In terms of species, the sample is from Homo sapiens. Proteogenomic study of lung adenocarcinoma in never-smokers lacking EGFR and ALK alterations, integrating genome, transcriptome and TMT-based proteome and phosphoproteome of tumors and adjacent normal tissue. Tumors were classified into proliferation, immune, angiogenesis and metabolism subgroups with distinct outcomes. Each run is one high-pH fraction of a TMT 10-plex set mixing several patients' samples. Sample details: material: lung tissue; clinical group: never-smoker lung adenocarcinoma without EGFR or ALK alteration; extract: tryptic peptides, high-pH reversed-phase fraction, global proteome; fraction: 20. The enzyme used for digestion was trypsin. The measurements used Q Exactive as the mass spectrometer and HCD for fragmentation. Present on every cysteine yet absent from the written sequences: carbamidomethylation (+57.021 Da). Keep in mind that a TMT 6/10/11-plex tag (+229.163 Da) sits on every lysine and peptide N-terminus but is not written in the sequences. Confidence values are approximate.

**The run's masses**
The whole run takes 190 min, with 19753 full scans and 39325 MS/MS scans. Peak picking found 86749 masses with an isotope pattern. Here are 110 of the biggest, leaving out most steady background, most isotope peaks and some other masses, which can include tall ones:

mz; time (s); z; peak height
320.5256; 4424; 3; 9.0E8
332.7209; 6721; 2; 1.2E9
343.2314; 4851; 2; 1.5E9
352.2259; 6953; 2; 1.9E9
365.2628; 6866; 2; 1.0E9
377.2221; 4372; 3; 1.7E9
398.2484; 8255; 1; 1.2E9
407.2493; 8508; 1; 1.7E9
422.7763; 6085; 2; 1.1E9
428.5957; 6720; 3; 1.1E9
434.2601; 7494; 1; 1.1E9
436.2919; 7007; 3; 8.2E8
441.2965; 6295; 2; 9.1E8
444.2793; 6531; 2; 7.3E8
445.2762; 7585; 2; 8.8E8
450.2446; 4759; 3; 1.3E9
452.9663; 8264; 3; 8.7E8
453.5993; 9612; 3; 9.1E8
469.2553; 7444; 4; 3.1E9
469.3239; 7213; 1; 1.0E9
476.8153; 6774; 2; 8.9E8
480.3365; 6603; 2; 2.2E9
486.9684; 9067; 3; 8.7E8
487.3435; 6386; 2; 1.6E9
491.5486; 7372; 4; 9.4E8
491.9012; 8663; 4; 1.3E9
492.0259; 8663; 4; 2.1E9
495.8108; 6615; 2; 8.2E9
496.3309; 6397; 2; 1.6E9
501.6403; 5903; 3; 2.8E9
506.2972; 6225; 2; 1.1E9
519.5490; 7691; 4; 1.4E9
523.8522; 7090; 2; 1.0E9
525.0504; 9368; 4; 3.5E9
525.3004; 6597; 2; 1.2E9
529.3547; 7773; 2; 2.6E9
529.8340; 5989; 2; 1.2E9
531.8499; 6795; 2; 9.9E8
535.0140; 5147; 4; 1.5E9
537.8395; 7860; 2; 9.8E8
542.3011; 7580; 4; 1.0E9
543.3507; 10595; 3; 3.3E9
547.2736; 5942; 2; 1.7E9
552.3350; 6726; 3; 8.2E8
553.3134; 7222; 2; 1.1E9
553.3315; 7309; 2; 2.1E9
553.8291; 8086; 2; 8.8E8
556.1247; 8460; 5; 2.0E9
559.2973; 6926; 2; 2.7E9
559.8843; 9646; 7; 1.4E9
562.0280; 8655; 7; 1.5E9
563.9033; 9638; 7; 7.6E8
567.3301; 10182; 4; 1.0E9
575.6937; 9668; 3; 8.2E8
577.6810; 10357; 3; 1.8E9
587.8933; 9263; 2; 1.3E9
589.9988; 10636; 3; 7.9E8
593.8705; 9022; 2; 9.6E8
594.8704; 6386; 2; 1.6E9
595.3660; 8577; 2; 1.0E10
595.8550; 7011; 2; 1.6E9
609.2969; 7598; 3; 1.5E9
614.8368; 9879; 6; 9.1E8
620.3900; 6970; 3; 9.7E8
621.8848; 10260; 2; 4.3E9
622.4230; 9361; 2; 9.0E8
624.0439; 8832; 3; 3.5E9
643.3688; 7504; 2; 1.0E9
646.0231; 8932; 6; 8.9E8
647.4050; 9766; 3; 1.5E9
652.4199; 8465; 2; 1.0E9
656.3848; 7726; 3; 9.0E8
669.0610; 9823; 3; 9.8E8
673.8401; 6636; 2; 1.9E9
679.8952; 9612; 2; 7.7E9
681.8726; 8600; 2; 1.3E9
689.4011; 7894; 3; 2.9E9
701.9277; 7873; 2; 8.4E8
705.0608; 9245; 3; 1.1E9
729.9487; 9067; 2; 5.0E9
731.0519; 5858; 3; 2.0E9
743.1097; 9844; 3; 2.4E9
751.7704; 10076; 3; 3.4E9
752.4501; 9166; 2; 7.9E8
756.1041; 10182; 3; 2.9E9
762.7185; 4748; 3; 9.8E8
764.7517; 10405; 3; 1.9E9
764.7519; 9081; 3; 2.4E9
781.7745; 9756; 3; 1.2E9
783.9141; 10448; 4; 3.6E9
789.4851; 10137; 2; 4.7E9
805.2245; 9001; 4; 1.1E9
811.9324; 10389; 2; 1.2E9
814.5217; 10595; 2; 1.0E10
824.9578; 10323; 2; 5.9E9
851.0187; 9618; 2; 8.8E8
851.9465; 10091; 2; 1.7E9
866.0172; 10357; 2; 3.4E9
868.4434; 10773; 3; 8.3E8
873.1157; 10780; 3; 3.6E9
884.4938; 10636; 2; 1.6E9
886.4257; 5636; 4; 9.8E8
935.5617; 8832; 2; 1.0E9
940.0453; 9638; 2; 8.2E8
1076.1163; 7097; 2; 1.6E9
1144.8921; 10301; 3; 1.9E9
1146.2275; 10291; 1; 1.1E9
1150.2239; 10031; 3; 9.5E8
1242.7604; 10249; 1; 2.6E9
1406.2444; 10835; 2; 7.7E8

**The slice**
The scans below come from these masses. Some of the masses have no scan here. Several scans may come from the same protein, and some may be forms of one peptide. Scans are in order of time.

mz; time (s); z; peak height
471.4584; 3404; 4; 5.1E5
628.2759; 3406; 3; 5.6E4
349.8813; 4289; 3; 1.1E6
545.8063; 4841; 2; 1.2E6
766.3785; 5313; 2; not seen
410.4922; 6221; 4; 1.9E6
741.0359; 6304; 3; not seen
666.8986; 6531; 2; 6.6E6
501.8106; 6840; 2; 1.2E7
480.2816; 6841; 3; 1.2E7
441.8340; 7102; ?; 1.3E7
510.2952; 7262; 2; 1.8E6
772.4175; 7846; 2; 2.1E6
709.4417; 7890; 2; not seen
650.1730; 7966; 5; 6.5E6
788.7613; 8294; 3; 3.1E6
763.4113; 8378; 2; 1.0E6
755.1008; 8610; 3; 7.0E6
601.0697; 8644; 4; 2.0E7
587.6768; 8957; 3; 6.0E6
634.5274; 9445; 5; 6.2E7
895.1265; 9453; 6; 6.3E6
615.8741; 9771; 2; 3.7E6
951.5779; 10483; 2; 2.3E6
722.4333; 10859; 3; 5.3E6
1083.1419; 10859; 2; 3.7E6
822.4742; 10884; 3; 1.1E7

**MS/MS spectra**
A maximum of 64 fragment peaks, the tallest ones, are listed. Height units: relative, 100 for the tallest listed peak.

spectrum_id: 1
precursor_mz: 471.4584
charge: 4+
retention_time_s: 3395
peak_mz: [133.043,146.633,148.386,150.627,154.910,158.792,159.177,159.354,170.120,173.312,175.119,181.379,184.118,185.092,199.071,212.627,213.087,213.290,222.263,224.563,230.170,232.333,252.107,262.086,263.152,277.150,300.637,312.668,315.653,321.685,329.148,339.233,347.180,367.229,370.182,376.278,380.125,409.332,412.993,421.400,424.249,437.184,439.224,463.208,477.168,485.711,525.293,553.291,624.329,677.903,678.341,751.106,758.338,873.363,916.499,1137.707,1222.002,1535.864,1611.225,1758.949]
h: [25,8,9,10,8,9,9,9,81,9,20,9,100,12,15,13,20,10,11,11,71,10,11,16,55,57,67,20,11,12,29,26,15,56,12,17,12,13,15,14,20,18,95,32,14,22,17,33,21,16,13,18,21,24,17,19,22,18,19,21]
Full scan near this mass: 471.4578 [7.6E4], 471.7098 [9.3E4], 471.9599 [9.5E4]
Peptide call: HGEACEPDTGHCQR - confident, 99%
Marked peaks: immonium C(cam) (133.04); y1 (175.12); b1++ (184.12); int PD-CO (185.09); b2++ (212.63); int PD (213.09); intact tag (230.17); b3++ (277.15); y4++ (300.64); b4++ (312.67); y5++ (329.15); a1 (339.23); b1 (367.23); b2 (424.25); y7++ (437.18); y3 (463.21); y8++ (485.71); a3 (525.29); b3 (553.29); b4 (624.33); y6 (758.34); y7 (873.36)

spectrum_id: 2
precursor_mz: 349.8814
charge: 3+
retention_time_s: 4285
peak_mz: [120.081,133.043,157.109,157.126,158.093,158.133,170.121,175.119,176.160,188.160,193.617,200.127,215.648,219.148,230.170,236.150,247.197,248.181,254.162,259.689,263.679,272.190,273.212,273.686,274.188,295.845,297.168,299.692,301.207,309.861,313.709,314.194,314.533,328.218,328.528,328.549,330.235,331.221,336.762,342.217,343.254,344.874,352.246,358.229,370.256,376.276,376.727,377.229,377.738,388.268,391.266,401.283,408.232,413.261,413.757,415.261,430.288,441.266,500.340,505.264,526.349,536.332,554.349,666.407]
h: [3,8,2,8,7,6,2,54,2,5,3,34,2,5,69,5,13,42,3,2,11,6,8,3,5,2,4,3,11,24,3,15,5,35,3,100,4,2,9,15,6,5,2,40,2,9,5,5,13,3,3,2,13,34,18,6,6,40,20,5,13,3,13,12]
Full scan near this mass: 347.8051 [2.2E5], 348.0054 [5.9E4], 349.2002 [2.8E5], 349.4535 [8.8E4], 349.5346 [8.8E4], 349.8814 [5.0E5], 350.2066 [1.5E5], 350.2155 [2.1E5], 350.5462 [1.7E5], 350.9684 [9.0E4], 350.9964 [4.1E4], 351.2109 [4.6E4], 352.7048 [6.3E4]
Peptide call: AGM[Oxidation]IVRR - confident, 99%
Marked peaks: y1-H2O (157.11); y1-NH3 (158.09); y1 (175.12); y3++ (215.65); intact tag (230.17); y4-NH3++ (263.68); y4++ (272.19); a1 (273.21); b1 (301.21); y2-NH3 (314.19); p-CH4SO+++ (328.55); a2 (330.24); y2 (331.22); b2 (358.23); y3-NH3 (413.26); y3 (430.29); b3-CH4SO (441.27); b3 (505.26); y4-NH3 (526.35); b4-CH4SO (554.35)

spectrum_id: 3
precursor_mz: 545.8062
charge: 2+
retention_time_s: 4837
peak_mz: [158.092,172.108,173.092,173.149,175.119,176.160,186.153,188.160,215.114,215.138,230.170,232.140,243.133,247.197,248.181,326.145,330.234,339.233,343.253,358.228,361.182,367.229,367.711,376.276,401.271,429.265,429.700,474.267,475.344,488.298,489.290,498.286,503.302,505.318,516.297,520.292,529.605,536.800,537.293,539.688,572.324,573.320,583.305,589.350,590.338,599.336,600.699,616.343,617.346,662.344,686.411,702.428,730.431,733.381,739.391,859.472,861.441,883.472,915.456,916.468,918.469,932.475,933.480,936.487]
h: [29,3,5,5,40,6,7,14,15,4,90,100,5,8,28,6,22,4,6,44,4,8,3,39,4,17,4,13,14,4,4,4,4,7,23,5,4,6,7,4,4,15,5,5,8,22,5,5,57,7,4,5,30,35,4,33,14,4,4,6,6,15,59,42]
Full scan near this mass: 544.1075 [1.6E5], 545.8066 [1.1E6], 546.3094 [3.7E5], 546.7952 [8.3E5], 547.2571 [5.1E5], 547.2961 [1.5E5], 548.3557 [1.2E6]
Peptide call: QASTLEGR - confident, 99%
Marked peaks: y1-NH3 (158.09); y1 (175.12); y2-NH3 (215.11); int TL (215.14); intact tag (230.17); y2 (232.14); int LE (243.13); a1 (330.23); b1 (358.23); y3 (361.18); a2 (401.27); b2 (429.27); y4 (474.27); a3 (488.30); b3-H2O (498.29); b3 (516.30); p-H2O++ (536.80); p-NH3++ (537.29); a4 (589.35); b4-H2O (599.34); b4 (617.35); y6 (662.34); b5 (730.43); y7 (733.38); b6 (859.47)

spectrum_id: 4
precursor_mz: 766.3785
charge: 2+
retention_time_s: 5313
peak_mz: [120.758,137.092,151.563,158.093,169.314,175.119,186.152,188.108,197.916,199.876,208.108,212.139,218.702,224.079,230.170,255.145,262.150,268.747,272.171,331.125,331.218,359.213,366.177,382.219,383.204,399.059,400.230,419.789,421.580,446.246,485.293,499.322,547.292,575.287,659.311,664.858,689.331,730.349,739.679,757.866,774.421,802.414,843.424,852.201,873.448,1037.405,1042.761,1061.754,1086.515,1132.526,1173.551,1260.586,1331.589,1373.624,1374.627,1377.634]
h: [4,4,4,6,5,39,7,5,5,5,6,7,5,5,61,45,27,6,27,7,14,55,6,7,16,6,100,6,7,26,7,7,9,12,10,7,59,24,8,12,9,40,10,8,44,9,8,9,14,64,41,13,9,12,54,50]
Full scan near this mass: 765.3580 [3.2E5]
Peptide call: ESENLASGDQPR - confident, 99%
Marked peaks: y1-NH3 (158.09); y1 (175.12); intact tag (230.17); y2-NH3 (255.15); y2 (272.17); int SEN (331.13); a1 (331.22); b1 (359.21); y3-H2O (382.22); y3-NH3 (383.20); y3 (400.23); b2 (446.25); a3 (547.29); b3 (575.29); y6 (659.31); b4 (689.33); y7 (730.35); p-NH3++ (757.87); a5 (774.42); b5 (802.41); y8 (843.42); b6 (873.45); y10 (1086.52); b9 (1132.53); y11 (1173.55); b10 (1260.59)

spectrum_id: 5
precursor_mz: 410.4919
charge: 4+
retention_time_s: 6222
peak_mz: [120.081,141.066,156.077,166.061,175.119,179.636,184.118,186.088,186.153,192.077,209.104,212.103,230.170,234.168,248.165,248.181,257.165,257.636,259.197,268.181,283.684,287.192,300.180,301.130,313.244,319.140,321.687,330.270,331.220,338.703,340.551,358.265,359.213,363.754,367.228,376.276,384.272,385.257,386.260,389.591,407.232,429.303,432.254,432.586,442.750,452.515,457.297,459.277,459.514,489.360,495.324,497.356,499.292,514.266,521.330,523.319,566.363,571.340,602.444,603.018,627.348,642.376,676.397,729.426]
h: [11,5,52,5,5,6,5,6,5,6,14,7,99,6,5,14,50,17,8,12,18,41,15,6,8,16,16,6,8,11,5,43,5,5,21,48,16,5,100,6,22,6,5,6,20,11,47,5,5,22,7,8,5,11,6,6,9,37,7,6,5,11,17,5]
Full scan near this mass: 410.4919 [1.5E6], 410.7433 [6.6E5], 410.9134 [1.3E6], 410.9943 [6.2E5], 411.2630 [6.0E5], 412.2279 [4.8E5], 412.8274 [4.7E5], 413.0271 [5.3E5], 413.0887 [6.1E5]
Peptide call: GVANALAHKYH - confident, 99%
Marked peaks: y1 (156.08); int AN (186.09); int AH (209.10); intact tag (230.17); a1 (259.20); b1 (287.19); y2-H2O (301.13); y2 (319.14); y3++ (338.70); a2 (358.27); b2 (386.26); y4++ (407.23); a3 (429.30); y5++ (442.75); b3 (457.30); int HK (495.32); y6++ (499.29); int KY (521.33); int AHK (566.36); b4 (571.34); y9++ (627.35); b5 (642.38); y3 (676.40); int AHKY (729.43)

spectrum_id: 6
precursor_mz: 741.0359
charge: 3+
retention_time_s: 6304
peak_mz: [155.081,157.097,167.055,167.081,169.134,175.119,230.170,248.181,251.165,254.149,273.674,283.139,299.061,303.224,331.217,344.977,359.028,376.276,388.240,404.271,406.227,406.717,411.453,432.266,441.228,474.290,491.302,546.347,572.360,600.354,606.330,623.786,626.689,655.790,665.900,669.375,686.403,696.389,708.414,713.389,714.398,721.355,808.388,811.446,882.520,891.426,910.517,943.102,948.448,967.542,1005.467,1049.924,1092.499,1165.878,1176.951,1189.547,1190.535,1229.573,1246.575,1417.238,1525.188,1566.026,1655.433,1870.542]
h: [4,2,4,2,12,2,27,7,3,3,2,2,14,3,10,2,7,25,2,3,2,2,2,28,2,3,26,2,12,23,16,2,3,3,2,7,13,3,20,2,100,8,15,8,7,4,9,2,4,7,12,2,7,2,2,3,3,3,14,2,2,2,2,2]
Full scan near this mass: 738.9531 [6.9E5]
Peptide call: TTPANPVGPSGGM[Oxidation]SDDDK picked at isotope +1 - likely, 75%; else TTPANPVGP[Oxidation]SGGMSDDDK picked at isotope +1 - unlikely, 20%
Too few site-determining ions to place the modification firmly.
Marked peaks for the first candidate: int GP (155.08); int VG (157.10); intact tag (230.17); int PVG (254.15); int PAN (283.14); a1 (303.22); b1 (331.22); y1 (376.28); a2 (404.27); b2 (432.27); y2 (491.30); a4 (572.36); b4 (600.35); y3 (606.33); y11-CH4SO++ (623.79); y11++ (655.79); a5 (686.40); b5-H2O (696.39); b5 (714.40); y4 (721.36); y5 (808.39); b6 (811.45); a7 (882.52); y6-CH4SO (891.43); b7 (910.52); y7-CH4SO (948.45); b8 (967.54); y8-CH4SO (1005.47); y9-CH4SO (1092.50); y10-CH4SO (1189.55); y11-CH4SO (1246.58)

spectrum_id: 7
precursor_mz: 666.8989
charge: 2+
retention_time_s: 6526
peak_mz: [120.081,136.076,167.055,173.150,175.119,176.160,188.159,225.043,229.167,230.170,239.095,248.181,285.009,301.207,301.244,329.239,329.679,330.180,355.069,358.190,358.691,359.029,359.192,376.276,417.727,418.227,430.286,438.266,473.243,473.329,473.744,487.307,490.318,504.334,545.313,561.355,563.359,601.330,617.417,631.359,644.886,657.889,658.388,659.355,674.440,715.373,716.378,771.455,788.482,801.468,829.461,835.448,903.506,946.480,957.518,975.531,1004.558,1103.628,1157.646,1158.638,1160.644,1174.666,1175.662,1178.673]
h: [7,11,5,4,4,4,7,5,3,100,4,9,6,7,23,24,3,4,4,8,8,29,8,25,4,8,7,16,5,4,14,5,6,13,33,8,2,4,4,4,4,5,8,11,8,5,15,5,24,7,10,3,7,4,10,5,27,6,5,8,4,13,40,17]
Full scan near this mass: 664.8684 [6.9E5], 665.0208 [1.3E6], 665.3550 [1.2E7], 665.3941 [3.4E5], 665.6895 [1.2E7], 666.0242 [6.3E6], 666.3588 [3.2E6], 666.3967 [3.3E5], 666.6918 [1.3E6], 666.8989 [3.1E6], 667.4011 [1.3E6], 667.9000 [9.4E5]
Peptide call: VTDNGLQK - confident, 99%
Marked peaks: intact tag (230.17); a1 (301.24); b1 (329.24); y1 (376.28); b2 (430.29); y2-NH3 (487.31); y2 (504.33); b3 (545.31); y3 (617.42); a4 (631.36); p-H2O++ (657.89); p-NH3++ (658.39); b4 (659.36); y4 (674.44); b5 (716.38); y5-NH3 (771.46); y5 (788.48); a6 (801.47); b6 (829.46); y6 (903.51); b7 (957.52); y7 (1004.56)

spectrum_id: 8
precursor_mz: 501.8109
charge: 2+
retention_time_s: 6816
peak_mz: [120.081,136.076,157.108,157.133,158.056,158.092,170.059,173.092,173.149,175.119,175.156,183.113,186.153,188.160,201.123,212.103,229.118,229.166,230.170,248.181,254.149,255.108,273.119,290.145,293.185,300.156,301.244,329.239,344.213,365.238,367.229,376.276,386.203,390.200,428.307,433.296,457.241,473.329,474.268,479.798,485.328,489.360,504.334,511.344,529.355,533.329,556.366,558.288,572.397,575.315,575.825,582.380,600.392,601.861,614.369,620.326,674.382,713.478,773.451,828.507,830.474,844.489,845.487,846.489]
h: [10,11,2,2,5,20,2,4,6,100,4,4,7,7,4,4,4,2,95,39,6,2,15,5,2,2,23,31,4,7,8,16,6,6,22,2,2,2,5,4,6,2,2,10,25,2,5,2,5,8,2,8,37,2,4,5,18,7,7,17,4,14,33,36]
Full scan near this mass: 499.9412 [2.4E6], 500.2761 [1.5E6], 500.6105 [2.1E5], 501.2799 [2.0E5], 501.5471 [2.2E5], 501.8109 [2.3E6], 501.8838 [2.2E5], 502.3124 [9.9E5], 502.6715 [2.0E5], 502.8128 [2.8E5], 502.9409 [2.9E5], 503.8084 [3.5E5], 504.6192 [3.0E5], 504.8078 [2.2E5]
Peptide call: VVTALDR - confident, 99%
Marked peaks: y1-H2O (157.11); y1-NH3 (158.09); int TA (173.09); y1 (175.12); int VT-H2O (183.11); int VT (201.12); int LD (229.12); intact tag (230.17); y2-NH3 (273.12); y2 (290.15); int ALD (300.16); a1 (301.24); b1 (329.24); y3-NH3 (386.20); b2 (428.31); y4-NH3 (457.24); y4 (474.27); b3-H2O (511.34); b3 (529.36); y5-NH3 (558.29); a4 (572.40); y5 (575.32); b4-H2O (582.38); b4 (600.39); y6 (674.38); b5 (713.48); b6 (828.51)

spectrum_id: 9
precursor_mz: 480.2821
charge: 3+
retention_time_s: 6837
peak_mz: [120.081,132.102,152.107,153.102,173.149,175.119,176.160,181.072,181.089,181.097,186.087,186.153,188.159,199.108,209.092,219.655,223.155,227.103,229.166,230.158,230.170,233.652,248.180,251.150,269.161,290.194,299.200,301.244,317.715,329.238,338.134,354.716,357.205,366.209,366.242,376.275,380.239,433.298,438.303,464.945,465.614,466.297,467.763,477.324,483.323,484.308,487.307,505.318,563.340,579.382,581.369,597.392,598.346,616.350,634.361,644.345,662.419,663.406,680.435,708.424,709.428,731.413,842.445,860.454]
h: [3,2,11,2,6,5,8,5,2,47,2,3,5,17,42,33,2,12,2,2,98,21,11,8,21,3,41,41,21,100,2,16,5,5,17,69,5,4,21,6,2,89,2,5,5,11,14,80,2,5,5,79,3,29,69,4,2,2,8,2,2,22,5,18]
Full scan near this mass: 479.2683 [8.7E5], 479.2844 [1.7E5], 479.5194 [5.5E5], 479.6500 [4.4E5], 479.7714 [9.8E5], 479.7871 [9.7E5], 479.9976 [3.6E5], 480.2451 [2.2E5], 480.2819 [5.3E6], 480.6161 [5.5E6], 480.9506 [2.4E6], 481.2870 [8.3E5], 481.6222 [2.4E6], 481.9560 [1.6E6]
Peptide call: VHLT[Formyl]PEEK - probable, 90%
Marked peaks: int T[Formyl]P-CO (199.11); int T[Formyl]P-H2O (209.09); int HL-CO (223.16); int T[Formyl]P (227.10); intact tag (230.17); b2++ (233.65); int HL (251.15); b3++ (290.19); a1 (301.24); b1 (329.24); b4++ (354.72); y4-H2O++ (357.21); y4++ (366.21); y1 (376.28); a2 (438.30); b2 (466.30); b6++ (467.76); y2-H2O (487.31); y2 (505.32); b3 (579.38); y3-H2O (616.35); y3 (634.36); b4 (708.42); y4 (731.41); y5-H2O (842.45); y5 (860.45)

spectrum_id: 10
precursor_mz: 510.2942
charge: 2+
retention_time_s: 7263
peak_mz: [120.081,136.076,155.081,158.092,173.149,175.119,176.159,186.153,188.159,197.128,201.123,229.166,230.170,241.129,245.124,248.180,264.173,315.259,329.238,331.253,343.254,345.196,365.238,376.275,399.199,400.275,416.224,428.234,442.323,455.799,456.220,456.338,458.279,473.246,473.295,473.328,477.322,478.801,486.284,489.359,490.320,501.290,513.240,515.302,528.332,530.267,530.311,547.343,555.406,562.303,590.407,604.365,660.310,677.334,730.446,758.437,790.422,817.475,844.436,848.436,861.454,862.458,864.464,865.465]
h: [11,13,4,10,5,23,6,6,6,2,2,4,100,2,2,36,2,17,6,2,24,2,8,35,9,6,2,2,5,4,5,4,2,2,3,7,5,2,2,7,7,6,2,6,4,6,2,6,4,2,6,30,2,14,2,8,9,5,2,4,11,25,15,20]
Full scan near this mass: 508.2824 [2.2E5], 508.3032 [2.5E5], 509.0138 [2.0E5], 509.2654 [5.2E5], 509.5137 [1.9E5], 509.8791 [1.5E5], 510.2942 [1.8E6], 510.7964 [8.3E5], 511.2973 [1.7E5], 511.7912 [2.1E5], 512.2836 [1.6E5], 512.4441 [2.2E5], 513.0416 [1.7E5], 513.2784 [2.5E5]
Peptide call: LFGGPGSR - confident, 99%
Marked peaks: immonium F (120.08); y1-NH3 (158.09); y1 (175.12); intact tag (230.17); y2-NH3 (245.12); a1 (315.26); b1 (343.25); y4-NH3 (399.20); y4 (416.22); y5-NH3 (456.22); y5 (473.25); b2 (490.32); p-H2O++ (501.29); y6-NH3 (513.24); y6 (530.27); b3 (547.34); b4 (604.37); y7-NH3 (660.31); y7 (677.33); a6 (730.45); b6 (758.44)

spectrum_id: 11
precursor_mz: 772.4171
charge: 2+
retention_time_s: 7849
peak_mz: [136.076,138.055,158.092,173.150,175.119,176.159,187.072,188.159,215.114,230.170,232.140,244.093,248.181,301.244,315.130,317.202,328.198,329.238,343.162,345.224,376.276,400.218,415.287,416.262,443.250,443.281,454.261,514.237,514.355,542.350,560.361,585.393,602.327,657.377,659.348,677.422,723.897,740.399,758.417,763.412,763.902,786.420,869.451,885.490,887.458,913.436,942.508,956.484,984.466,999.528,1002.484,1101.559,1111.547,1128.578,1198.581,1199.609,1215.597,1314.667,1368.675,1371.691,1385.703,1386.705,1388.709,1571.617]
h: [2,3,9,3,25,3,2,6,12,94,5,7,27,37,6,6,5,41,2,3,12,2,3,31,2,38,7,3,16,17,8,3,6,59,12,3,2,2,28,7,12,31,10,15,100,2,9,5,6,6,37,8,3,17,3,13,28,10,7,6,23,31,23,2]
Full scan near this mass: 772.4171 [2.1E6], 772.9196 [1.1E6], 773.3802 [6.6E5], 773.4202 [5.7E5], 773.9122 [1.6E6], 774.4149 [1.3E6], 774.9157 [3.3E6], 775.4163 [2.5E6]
Peptide call: VNVDEVGGEALGR - confident, 99%
Marked peaks: y1-NH3 (158.09); y1 (175.12); int GE (187.07); y2-NH3 (215.11); intact tag (230.17); y2 (232.14); int GGE (244.09); a1 (301.24); int GGEA (315.13); y3-NH3 (328.20); b1 (329.24); int EVGG (343.16); y3 (345.22); a2 (415.29); y4 (416.26); b2 (443.28); a3 (514.36); b3 (542.35); y6 (602.33); b4 (657.38); y7 (659.35); y8-H2O (740.40); y8 (758.42); p-H2O++ (763.41); p-NH3++ (763.90); b5 (786.42); y9-H2O (869.45); b6 (885.49); y9 (887.46); b7 (942.51); y10-H2O (984.47); b8 (999.53); y10 (1002.48); y11 (1101.56); b9-NH3 (1111.55); b9 (1128.58); b10 (1199.61); y12 (1215.60)

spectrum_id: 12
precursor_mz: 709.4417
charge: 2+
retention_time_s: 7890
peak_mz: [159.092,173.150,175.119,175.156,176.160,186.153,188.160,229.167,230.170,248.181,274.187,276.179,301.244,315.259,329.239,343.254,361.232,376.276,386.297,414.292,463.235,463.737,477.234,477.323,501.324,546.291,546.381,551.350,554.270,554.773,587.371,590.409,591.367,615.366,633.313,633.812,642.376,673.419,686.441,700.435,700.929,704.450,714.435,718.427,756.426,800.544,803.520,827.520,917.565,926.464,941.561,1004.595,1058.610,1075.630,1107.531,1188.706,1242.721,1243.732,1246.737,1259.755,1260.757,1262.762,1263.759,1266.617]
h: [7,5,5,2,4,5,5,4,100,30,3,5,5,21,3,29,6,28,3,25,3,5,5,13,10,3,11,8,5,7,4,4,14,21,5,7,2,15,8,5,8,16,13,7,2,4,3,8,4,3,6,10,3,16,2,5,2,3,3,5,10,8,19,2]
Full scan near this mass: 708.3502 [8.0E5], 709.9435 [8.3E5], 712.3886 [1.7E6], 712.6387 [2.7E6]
Peptide call: IASNVLNTK - confident, 99%
Marked peaks: intact tag (230.17); a1 (315.26); b1 (343.25); y1 (376.28); a2 (386.30); b2 (414.29); y2 (477.32); b3 (501.32); a4 (587.37); y3 (591.37); b4 (615.37); y4-H2O (686.44); p-H2O++ (700.44); p-NH3++ (700.93); y4 (704.45); b5 (714.44); y5 (803.52); b6 (827.52); y6 (917.57); b7 (941.56); y7 (1004.60); y8-NH3 (1058.61); y8 (1075.63)

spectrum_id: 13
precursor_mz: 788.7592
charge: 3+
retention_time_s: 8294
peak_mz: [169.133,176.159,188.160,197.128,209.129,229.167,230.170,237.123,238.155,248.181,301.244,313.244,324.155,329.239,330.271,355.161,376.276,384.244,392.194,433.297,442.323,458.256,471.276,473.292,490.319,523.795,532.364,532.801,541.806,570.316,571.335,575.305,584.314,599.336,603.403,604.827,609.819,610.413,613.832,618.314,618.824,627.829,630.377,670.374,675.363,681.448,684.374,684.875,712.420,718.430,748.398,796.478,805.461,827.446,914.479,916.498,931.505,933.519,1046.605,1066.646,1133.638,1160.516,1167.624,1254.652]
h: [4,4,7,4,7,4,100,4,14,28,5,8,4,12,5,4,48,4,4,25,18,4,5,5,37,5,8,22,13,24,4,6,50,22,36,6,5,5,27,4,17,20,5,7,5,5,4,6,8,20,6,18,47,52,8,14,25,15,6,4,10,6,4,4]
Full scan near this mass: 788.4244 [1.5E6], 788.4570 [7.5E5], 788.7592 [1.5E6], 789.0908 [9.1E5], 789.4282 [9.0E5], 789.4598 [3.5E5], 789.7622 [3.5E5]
Peptide call: PGSQLDSM[Oxidation]LGSLQSDLNK - probable, 90%
Marked peaks: intact tag (230.17); y1 (376.28); b2 (384.24); y6-H2O++ (458.26); b3 (471.28); y2-NH3 (473.29); y2 (490.32); b4 (599.34); y3 (603.40); b5 (712.42); y4 (718.43); y5 (805.46); b6 (827.45); b7 (914.48); y6-NH3 (916.50); y6 (933.52); y7 (1046.61); y8 (1133.64); b10-CH4SO (1167.62); b11-CH4SO (1254.65)

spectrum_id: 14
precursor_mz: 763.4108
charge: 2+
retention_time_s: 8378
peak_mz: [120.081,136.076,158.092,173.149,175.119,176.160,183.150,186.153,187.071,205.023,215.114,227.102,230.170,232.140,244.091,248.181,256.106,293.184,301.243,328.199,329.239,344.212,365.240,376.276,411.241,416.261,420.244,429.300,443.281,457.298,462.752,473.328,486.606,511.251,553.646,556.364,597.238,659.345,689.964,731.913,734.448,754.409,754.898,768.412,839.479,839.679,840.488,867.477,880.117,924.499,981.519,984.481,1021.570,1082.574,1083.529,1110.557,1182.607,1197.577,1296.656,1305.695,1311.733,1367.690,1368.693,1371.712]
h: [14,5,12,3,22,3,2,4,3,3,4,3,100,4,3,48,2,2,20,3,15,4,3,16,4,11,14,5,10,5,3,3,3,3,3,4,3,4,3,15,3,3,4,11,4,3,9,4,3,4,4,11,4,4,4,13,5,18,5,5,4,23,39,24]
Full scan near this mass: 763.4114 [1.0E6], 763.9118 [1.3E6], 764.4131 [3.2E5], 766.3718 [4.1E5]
Against scan 11, the neutral mass is about 18.01 Da lighter. Shared peaks include that scan's b1, b2, y1, y2, y4 and y7. Moved by the same mass: that scan's b5 to 768.41, b6 to 867.48, b7 to 924.50, b8 to 981.52, b9 to 1110.56.
Peptide call: VNVD[Dehydrated]EVGGEALGR - likely, 65%; else VNVDE[Dehydrated]VGGEALGR - unlikely, 25%
Too few site-determining ions to place the modification firmly.
Marked peaks for the first candidate: y1-NH3 (158.09); y1 (175.12); y2-NH3 (215.11); intact tag (230.17); y2 (232.14); int GGE (244.09); a1 (301.24); y3-NH3 (328.20); b1 (329.24); y4 (416.26); b2 (443.28); y7 (659.35); p-H2O++ (754.41); p-NH3++ (754.90); b5 (768.41); a6 (839.48); b6 (867.48); b7 (924.50); b8 (981.52); y10 (984.48); a9 (1082.57); b9 (1110.56); y12 (1197.58)

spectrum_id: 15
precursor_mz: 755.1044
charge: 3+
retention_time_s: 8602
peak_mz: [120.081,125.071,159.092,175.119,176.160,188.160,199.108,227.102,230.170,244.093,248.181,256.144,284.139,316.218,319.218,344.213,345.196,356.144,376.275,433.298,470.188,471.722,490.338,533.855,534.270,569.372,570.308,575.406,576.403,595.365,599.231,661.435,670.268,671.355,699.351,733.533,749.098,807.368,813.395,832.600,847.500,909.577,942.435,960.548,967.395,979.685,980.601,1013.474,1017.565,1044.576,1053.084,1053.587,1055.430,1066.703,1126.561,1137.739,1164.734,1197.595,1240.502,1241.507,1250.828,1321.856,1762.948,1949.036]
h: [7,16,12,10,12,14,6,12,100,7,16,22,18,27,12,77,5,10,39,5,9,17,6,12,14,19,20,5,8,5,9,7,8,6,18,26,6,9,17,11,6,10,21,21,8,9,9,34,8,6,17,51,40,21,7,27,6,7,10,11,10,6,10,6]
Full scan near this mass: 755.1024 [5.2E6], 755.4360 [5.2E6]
Peptide call: NPEENEAIASFVKK - confident, 99%
Marked peaks: immonium F (120.08); int PE-CO (199.11); int PE (227.10); intact tag (230.17); int EN (244.09); a1 (316.22); b1 (344.21); int PEE (356.14); y1 (376.28); int PEEN (470.19); y4++ (490.34); y5++ (533.86); y6++ (569.37); b3 (570.31); int PEENE (599.23); y8++ (661.44); int PEENEA (670.27); a4 (671.36); b4 (699.35); y2 (733.53); p-H2O+++ (749.10); b5 (813.40); y3 (832.60); y11++ (847.50); b6 (942.44); y13++ (960.55); b7 (1013.47); y5 (1066.70); b8 (1126.56); y6 (1137.74); b9 (1197.60); y7 (1250.83); y8 (1321.86)

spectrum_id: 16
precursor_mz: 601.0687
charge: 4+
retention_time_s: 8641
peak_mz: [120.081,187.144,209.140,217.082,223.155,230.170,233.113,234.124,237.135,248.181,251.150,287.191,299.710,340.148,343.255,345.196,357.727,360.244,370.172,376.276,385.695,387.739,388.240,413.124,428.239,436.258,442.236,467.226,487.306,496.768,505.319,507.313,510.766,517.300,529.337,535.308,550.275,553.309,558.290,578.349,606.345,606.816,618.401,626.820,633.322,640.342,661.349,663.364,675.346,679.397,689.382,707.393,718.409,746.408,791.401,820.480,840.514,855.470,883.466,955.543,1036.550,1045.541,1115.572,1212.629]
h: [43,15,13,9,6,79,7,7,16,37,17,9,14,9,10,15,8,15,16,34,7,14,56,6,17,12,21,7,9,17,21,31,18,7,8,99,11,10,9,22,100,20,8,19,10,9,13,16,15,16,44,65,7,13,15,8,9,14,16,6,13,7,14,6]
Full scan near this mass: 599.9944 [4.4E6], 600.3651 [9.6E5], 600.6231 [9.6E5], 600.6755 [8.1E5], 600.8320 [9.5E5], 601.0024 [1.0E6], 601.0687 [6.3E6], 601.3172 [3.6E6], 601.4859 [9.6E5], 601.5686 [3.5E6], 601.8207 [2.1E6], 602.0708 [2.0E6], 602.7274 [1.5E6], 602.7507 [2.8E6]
Peptide call: GTFATLSELHCDKLHVD - confident, 99%
Marked peaks: immonium F (120.08); int HV-CO (209.14); int SE (217.08); int LH-CO (223.16); intact tag (230.17); y2 (233.11); int HV (237.14); int LH (251.15); b1 (287.19); a2 (360.24); y3 (370.17); b2 (388.24); int HCD (413.12); int SELH (467.23); a3 (507.31); b3-H2O (517.30); b3 (535.31); y7++ (558.29); a4 (578.35); b4 (606.35); y8++ (626.82); int CDK (633.32); b13+++ (640.34); a5 (679.40); b5-H2O (689.38); b5 (707.39); int CDKL (746.41); y11++ (791.40); b6 (820.48); y5 (840.51); y6 (955.54); b8 (1036.55); y7 (1115.57)

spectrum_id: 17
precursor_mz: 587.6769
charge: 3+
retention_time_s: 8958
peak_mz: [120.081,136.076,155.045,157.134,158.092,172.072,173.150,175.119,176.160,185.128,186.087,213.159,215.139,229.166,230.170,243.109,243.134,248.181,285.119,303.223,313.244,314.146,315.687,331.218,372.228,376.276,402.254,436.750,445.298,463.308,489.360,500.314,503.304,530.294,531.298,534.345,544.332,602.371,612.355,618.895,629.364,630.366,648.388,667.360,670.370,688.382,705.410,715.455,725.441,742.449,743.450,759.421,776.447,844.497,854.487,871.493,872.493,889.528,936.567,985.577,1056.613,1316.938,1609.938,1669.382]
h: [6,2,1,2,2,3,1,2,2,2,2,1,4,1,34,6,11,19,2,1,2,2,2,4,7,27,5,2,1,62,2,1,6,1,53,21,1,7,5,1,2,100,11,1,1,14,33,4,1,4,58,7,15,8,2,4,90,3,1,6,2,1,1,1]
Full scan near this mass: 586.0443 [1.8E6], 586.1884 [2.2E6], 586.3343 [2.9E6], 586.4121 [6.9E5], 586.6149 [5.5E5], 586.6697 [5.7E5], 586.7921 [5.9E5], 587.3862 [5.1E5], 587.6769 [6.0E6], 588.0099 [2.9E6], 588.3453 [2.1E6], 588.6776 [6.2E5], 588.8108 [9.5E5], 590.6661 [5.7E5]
Peptide call: TGLELEIEDKR - confident, 99%
Marked peaks: y1-NH3 (158.09); y1 (175.12); int LE-CO (215.14); intact tag (230.17); int LE (243.13); a1 (303.22); b1 (331.22); a4 (602.37); b4-H2O (612.36); b4 (630.37); a5 (715.46); b5-H2O (725.44); b5 (743.45); y4-NH3 (759.42); y4 (776.45); a6 (844.50); b6-H2O (854.49); b6 (872.49); y5 (889.53); b7 (985.58)

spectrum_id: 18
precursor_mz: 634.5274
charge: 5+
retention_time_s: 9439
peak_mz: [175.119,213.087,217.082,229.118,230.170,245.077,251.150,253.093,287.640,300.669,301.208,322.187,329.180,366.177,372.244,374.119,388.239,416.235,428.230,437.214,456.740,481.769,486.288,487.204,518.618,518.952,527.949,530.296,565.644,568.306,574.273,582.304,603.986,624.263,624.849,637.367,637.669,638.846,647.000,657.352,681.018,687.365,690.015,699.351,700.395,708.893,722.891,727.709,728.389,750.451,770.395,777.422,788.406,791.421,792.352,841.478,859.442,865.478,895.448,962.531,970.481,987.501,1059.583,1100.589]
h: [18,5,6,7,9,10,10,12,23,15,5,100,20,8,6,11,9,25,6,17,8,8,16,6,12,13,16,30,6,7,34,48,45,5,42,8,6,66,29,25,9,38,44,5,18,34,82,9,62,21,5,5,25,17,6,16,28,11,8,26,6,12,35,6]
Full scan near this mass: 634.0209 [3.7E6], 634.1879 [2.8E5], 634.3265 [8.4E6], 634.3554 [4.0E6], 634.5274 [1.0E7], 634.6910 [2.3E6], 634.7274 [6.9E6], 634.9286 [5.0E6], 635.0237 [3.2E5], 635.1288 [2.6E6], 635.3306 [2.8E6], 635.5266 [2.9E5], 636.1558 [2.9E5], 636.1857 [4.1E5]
Peptide call: GEPGERGPPGLPAHLDEELQATLHDFR picked at isotope +1 - confident, 99%
Marked peaks: y1 (175.12); int DE-CO (217.08); int LD (229.12); intact tag (230.17); int DE (245.08); int HL (251.15); int HD (253.09); y4++ (287.64); y2 (322.19); int HLD (366.18); int DEE (374.12); a2 (388.24); b2 (416.24); b6++ (428.23); y3 (437.21); b7++ (456.74); int LDEE (487.20); b14+++ (527.95); b15+++ (565.64); y4 (574.27); b10++ (582.30); b16+++ (603.99); b11++ (638.85); b17+++ (647.00); b18+++ (690.02); b5 (699.35); b13++ (722.89); b19+++ (727.71); b20+++ (770.40); y6 (788.41); b14++ (791.42); y7 (859.44); b7-NH3 (895.45); y8-NH3 (970.48); y8 (987.50); y9 (1100.59)

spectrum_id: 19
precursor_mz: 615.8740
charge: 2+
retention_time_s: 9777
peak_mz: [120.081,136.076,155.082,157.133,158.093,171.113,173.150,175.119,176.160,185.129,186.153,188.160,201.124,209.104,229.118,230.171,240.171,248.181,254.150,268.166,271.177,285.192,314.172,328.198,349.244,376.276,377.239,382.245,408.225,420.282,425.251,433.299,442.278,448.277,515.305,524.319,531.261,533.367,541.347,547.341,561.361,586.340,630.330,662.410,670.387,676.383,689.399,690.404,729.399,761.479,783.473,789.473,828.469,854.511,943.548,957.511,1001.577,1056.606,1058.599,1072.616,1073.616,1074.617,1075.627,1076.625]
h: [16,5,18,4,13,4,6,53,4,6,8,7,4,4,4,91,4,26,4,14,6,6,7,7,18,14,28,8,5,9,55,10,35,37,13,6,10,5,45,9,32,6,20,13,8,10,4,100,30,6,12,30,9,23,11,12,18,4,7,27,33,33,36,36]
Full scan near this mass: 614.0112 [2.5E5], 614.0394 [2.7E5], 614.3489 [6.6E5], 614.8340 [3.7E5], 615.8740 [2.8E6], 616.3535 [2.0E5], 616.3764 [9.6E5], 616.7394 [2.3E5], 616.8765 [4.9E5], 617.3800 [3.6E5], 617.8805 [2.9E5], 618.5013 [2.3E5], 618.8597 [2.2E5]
Peptide call: FALEVPGLR - confident, 99%
Marked peaks: immonium F (120.08); int PG (155.08); int AL-CO (157.13); y1-NH3 (158.09); int GL (171.11); y1 (175.12); int AL (185.13); int EV-CO (201.12); int EV (229.12); intact tag (230.17); int VPG (254.15); int PGL (268.17); y5++ (271.18); int ALE (314.17); y3-NH3 (328.20); a1 (349.24); b1 (377.24); a2 (420.28); y4-NH3 (425.25); y4 (442.28); b2 (448.28); y5-NH3 (524.32); a3 (533.37); y5 (541.35); b3 (561.36); a4 (662.41); y6 (670.39); b4 (690.40); a5 (761.48); y7 (783.47); b5 (789.47); y8 (854.51); b7 (943.55)

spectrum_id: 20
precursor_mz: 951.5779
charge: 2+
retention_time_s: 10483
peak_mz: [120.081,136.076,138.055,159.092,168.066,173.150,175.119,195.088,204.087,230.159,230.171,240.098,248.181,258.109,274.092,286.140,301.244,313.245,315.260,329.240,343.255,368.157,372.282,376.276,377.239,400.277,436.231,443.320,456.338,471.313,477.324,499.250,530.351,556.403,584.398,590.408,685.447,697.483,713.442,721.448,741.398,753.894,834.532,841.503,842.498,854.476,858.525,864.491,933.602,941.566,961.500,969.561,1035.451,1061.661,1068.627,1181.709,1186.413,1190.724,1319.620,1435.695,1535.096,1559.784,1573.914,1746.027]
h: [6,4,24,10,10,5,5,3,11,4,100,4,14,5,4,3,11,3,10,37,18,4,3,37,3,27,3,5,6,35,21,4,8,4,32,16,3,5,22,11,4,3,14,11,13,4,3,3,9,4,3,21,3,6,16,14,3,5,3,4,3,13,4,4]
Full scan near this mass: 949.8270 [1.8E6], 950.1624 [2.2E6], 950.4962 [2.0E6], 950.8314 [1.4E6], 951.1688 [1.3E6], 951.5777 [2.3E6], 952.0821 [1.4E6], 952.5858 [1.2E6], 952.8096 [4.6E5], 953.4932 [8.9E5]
Peptide call: VAALEQQVLMLTK - confident, 99%
Marked peaks: intact tag (230.17); int EQ-H2O (240.10); int EQ (258.11); a1 (301.24); b1 (329.24); a2 (372.28); y1 (376.28); b2 (400.28); a3 (443.32); b3 (471.31); y2 (477.32); int LEQQ (499.25); a4 (556.40); b4 (584.40); y3 (590.41); a5 (685.45); b5 (713.44); y4 (721.45); y5 (834.53); b6 (841.50); y6 (933.60); a7 (941.57); b7 (969.56); y7 (1061.66); b8 (1068.63); b9 (1181.71); y12 (1573.91)

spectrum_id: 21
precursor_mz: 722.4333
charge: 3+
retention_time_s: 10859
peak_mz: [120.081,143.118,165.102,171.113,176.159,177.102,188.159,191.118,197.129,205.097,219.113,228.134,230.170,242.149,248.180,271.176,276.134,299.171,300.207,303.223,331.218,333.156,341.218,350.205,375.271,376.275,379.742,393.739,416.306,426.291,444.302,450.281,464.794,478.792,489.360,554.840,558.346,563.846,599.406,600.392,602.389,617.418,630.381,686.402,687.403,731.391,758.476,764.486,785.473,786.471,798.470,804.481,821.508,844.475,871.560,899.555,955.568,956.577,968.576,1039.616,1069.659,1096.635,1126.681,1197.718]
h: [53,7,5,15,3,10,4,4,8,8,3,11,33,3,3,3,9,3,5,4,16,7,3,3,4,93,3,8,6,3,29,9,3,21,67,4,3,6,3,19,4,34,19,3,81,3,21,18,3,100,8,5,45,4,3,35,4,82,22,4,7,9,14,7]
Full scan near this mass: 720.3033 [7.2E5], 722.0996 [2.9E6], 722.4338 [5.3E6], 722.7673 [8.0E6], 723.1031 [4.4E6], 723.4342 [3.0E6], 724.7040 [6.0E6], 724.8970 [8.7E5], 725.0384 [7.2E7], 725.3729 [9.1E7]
Peptide call: TIWGVLGLGAFGFQLK - confident, 99%
Marked peaks: immonium F (120.08); int LG-CO (143.12); int LG (171.11); int FG-CO (177.10); int AF-CO (191.12); int FG (205.10); int AF (219.11); int GLG (228.13); intact tag (230.17); int QL (242.15); int FQ (276.13); int GLGA (299.17); a1 (303.22); b1 (331.22); int GFQ (333.16); int LGLG (341.22); y1 (376.28); a2 (416.31); b2-H2O (426.29); b2 (444.30); y2 (489.36); y3-H2O (599.41); y3-NH3 (600.39); a3 (602.39); y3 (617.42); b3 (630.38); b4 (687.40); a5 (758.48); y4 (764.49); b5 (786.47); y5-NH3 (804.48); y5 (821.51); a6 (871.56); b6 (899.56); b7 (956.58); y6 (968.58); y7 (1039.62); b8 (1069.66); y8 (1096.64); b9 (1126.68); b10 (1197.72)

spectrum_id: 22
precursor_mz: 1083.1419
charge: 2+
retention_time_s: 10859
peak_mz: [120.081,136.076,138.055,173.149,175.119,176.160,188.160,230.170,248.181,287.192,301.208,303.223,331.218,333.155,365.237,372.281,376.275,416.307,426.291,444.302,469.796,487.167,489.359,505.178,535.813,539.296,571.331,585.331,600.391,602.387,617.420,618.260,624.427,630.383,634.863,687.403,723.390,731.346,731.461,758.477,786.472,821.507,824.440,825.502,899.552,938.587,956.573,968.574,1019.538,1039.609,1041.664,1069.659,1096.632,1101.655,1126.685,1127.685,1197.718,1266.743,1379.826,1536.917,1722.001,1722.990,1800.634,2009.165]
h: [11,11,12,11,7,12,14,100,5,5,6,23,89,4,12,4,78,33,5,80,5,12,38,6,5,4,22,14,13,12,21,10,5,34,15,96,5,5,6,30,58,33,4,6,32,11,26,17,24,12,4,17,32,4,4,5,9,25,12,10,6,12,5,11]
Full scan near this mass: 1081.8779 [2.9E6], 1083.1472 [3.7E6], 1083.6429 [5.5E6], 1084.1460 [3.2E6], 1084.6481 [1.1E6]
The same neutral mass as scan 21, in a different charge state and at about the same time. The peaks in common include that scan's b10, y1, y2, y3, y5, y6, y7 and y8.
Peptide call: TIWGVLGLGAFGFQLK - probable, 90%
Marked peaks: immonium F (120.08); intact tag (230.17); a1 (303.22); b1 (331.22); int GFQ (333.16); y1 (376.28); a2 (416.31); b2-H2O (426.29); b2 (444.30); y2 (489.36); y3-NH3 (600.39); a3 (602.39); y3 (617.42); b3 (630.38); b4 (687.40); a5 (758.48); b5 (786.47); y5 (821.51); b6 (899.55); b7 (956.57); y6 (968.57); y7 (1039.61); a8 (1041.66); b8 (1069.66); y8 (1096.63); b9 (1126.69); b9 isotope (1127.69); b10 (1197.72); y10 (1266.74); y11 (1379.83); y14 (1722.00); y14 isotope (1722.99)

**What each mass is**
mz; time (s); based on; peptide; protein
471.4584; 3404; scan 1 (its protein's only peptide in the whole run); HGEACEPDTGHCQR; SCARF1 (rests on one peptide)
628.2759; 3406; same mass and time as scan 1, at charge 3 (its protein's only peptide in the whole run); HGEACEPDTGHCQR; SCARF1 (rests on one peptide)
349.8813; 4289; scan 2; AGM[Oxidation]IVRR; BPNT1
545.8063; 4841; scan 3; QASTLEGR; DIS3
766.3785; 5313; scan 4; ESENLASGDQPR; TRMT1
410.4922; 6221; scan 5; GVANALAHKYH; HBB (or a close relative)
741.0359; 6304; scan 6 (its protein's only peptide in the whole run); TTPANPVGPSGGM[Oxidation]SDDDK picked at isotope +1 (site uncertain); COG2 (rests on one peptide)
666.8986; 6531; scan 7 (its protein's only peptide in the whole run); VTDNGLQK; HK2 (rests on one peptide)
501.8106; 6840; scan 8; VVTALDR; PXN
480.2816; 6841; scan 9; VHLT[Formyl]PEEK; HBB (or a close relative)
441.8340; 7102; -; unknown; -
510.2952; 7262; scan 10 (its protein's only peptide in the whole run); LFGGPGSR; ARHGEF17 (rests on one peptide)
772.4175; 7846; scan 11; VNVDEVGGEALGR; HBB (or a close relative)
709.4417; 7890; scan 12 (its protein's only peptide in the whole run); IASNVLNTK; GTF3C1 (rests on one peptide)
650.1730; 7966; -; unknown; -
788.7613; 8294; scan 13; PGSQLDSM[Oxidation]LGSLQSDLNK; PXN
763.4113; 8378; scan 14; VNVD[Dehydrated]EVGGEALGR (site uncertain); HBB (or a close relative)
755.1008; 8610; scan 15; NPEENEAIASFVKK; SFTPA1 (or a close relative)
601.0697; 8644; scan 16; GTFATLSELHCDKLHVD; HBB (or a close relative)
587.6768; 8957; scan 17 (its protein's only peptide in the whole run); TGLELEIEDKR; ANO5 (rests on one peptide)
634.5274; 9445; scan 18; GEPGERGPPGLPAHLDEELQATLHDFR picked at isotope +1; SFTPA1
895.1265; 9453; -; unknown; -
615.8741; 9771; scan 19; FALEVPGLR; TRMT1
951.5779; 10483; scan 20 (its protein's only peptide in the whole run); VAALEQQVLMLTK; TBC1D2 (rests on one peptide)
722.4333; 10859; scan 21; TIWGVLGLGAFGFQLK; BPNT1
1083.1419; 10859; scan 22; TIWGVLGLGAFGFQLK; BPNT1
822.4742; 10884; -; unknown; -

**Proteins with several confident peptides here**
- Scans 2, 21 and 22: 2 peptides of 3'(2'),5'-bisphosphate nucleotidase 1 (BPNT1, O95861). These scans cover residues 22-28 and 168-183 of its 308 residues.
- Scans 4 and 19: 2 peptides of tRNA (guanine(26)-N(2))-dimethyltransferase (TRMT1, Q9NXH9). These scans cover residues 131-142 and 170-178 of its 659 residues.
- Scans 5, 9, 11, 14 and 16: 4 peptides of Hemoglobin subunit beta (HBB, P68871). These scans cover residues 2-9, 19-31, 84-100 and 137-147 of its 147 residues. 2 of the peptides could also come from a close relative.
- Scans 8 and 13: 2 peptides of Paxillin (PXN, P49023). These scans cover residues 330-347 and 428-434 of its 591 residues.
- Scans 15 and 18: 2 peptides of Pulmonary surfactant-associated protein A1 (SFTPA1, Q8IWL2). These scans cover residues 89-115 and 167-180 of its 248 residues. 1 of the peptides could also come from a close relative.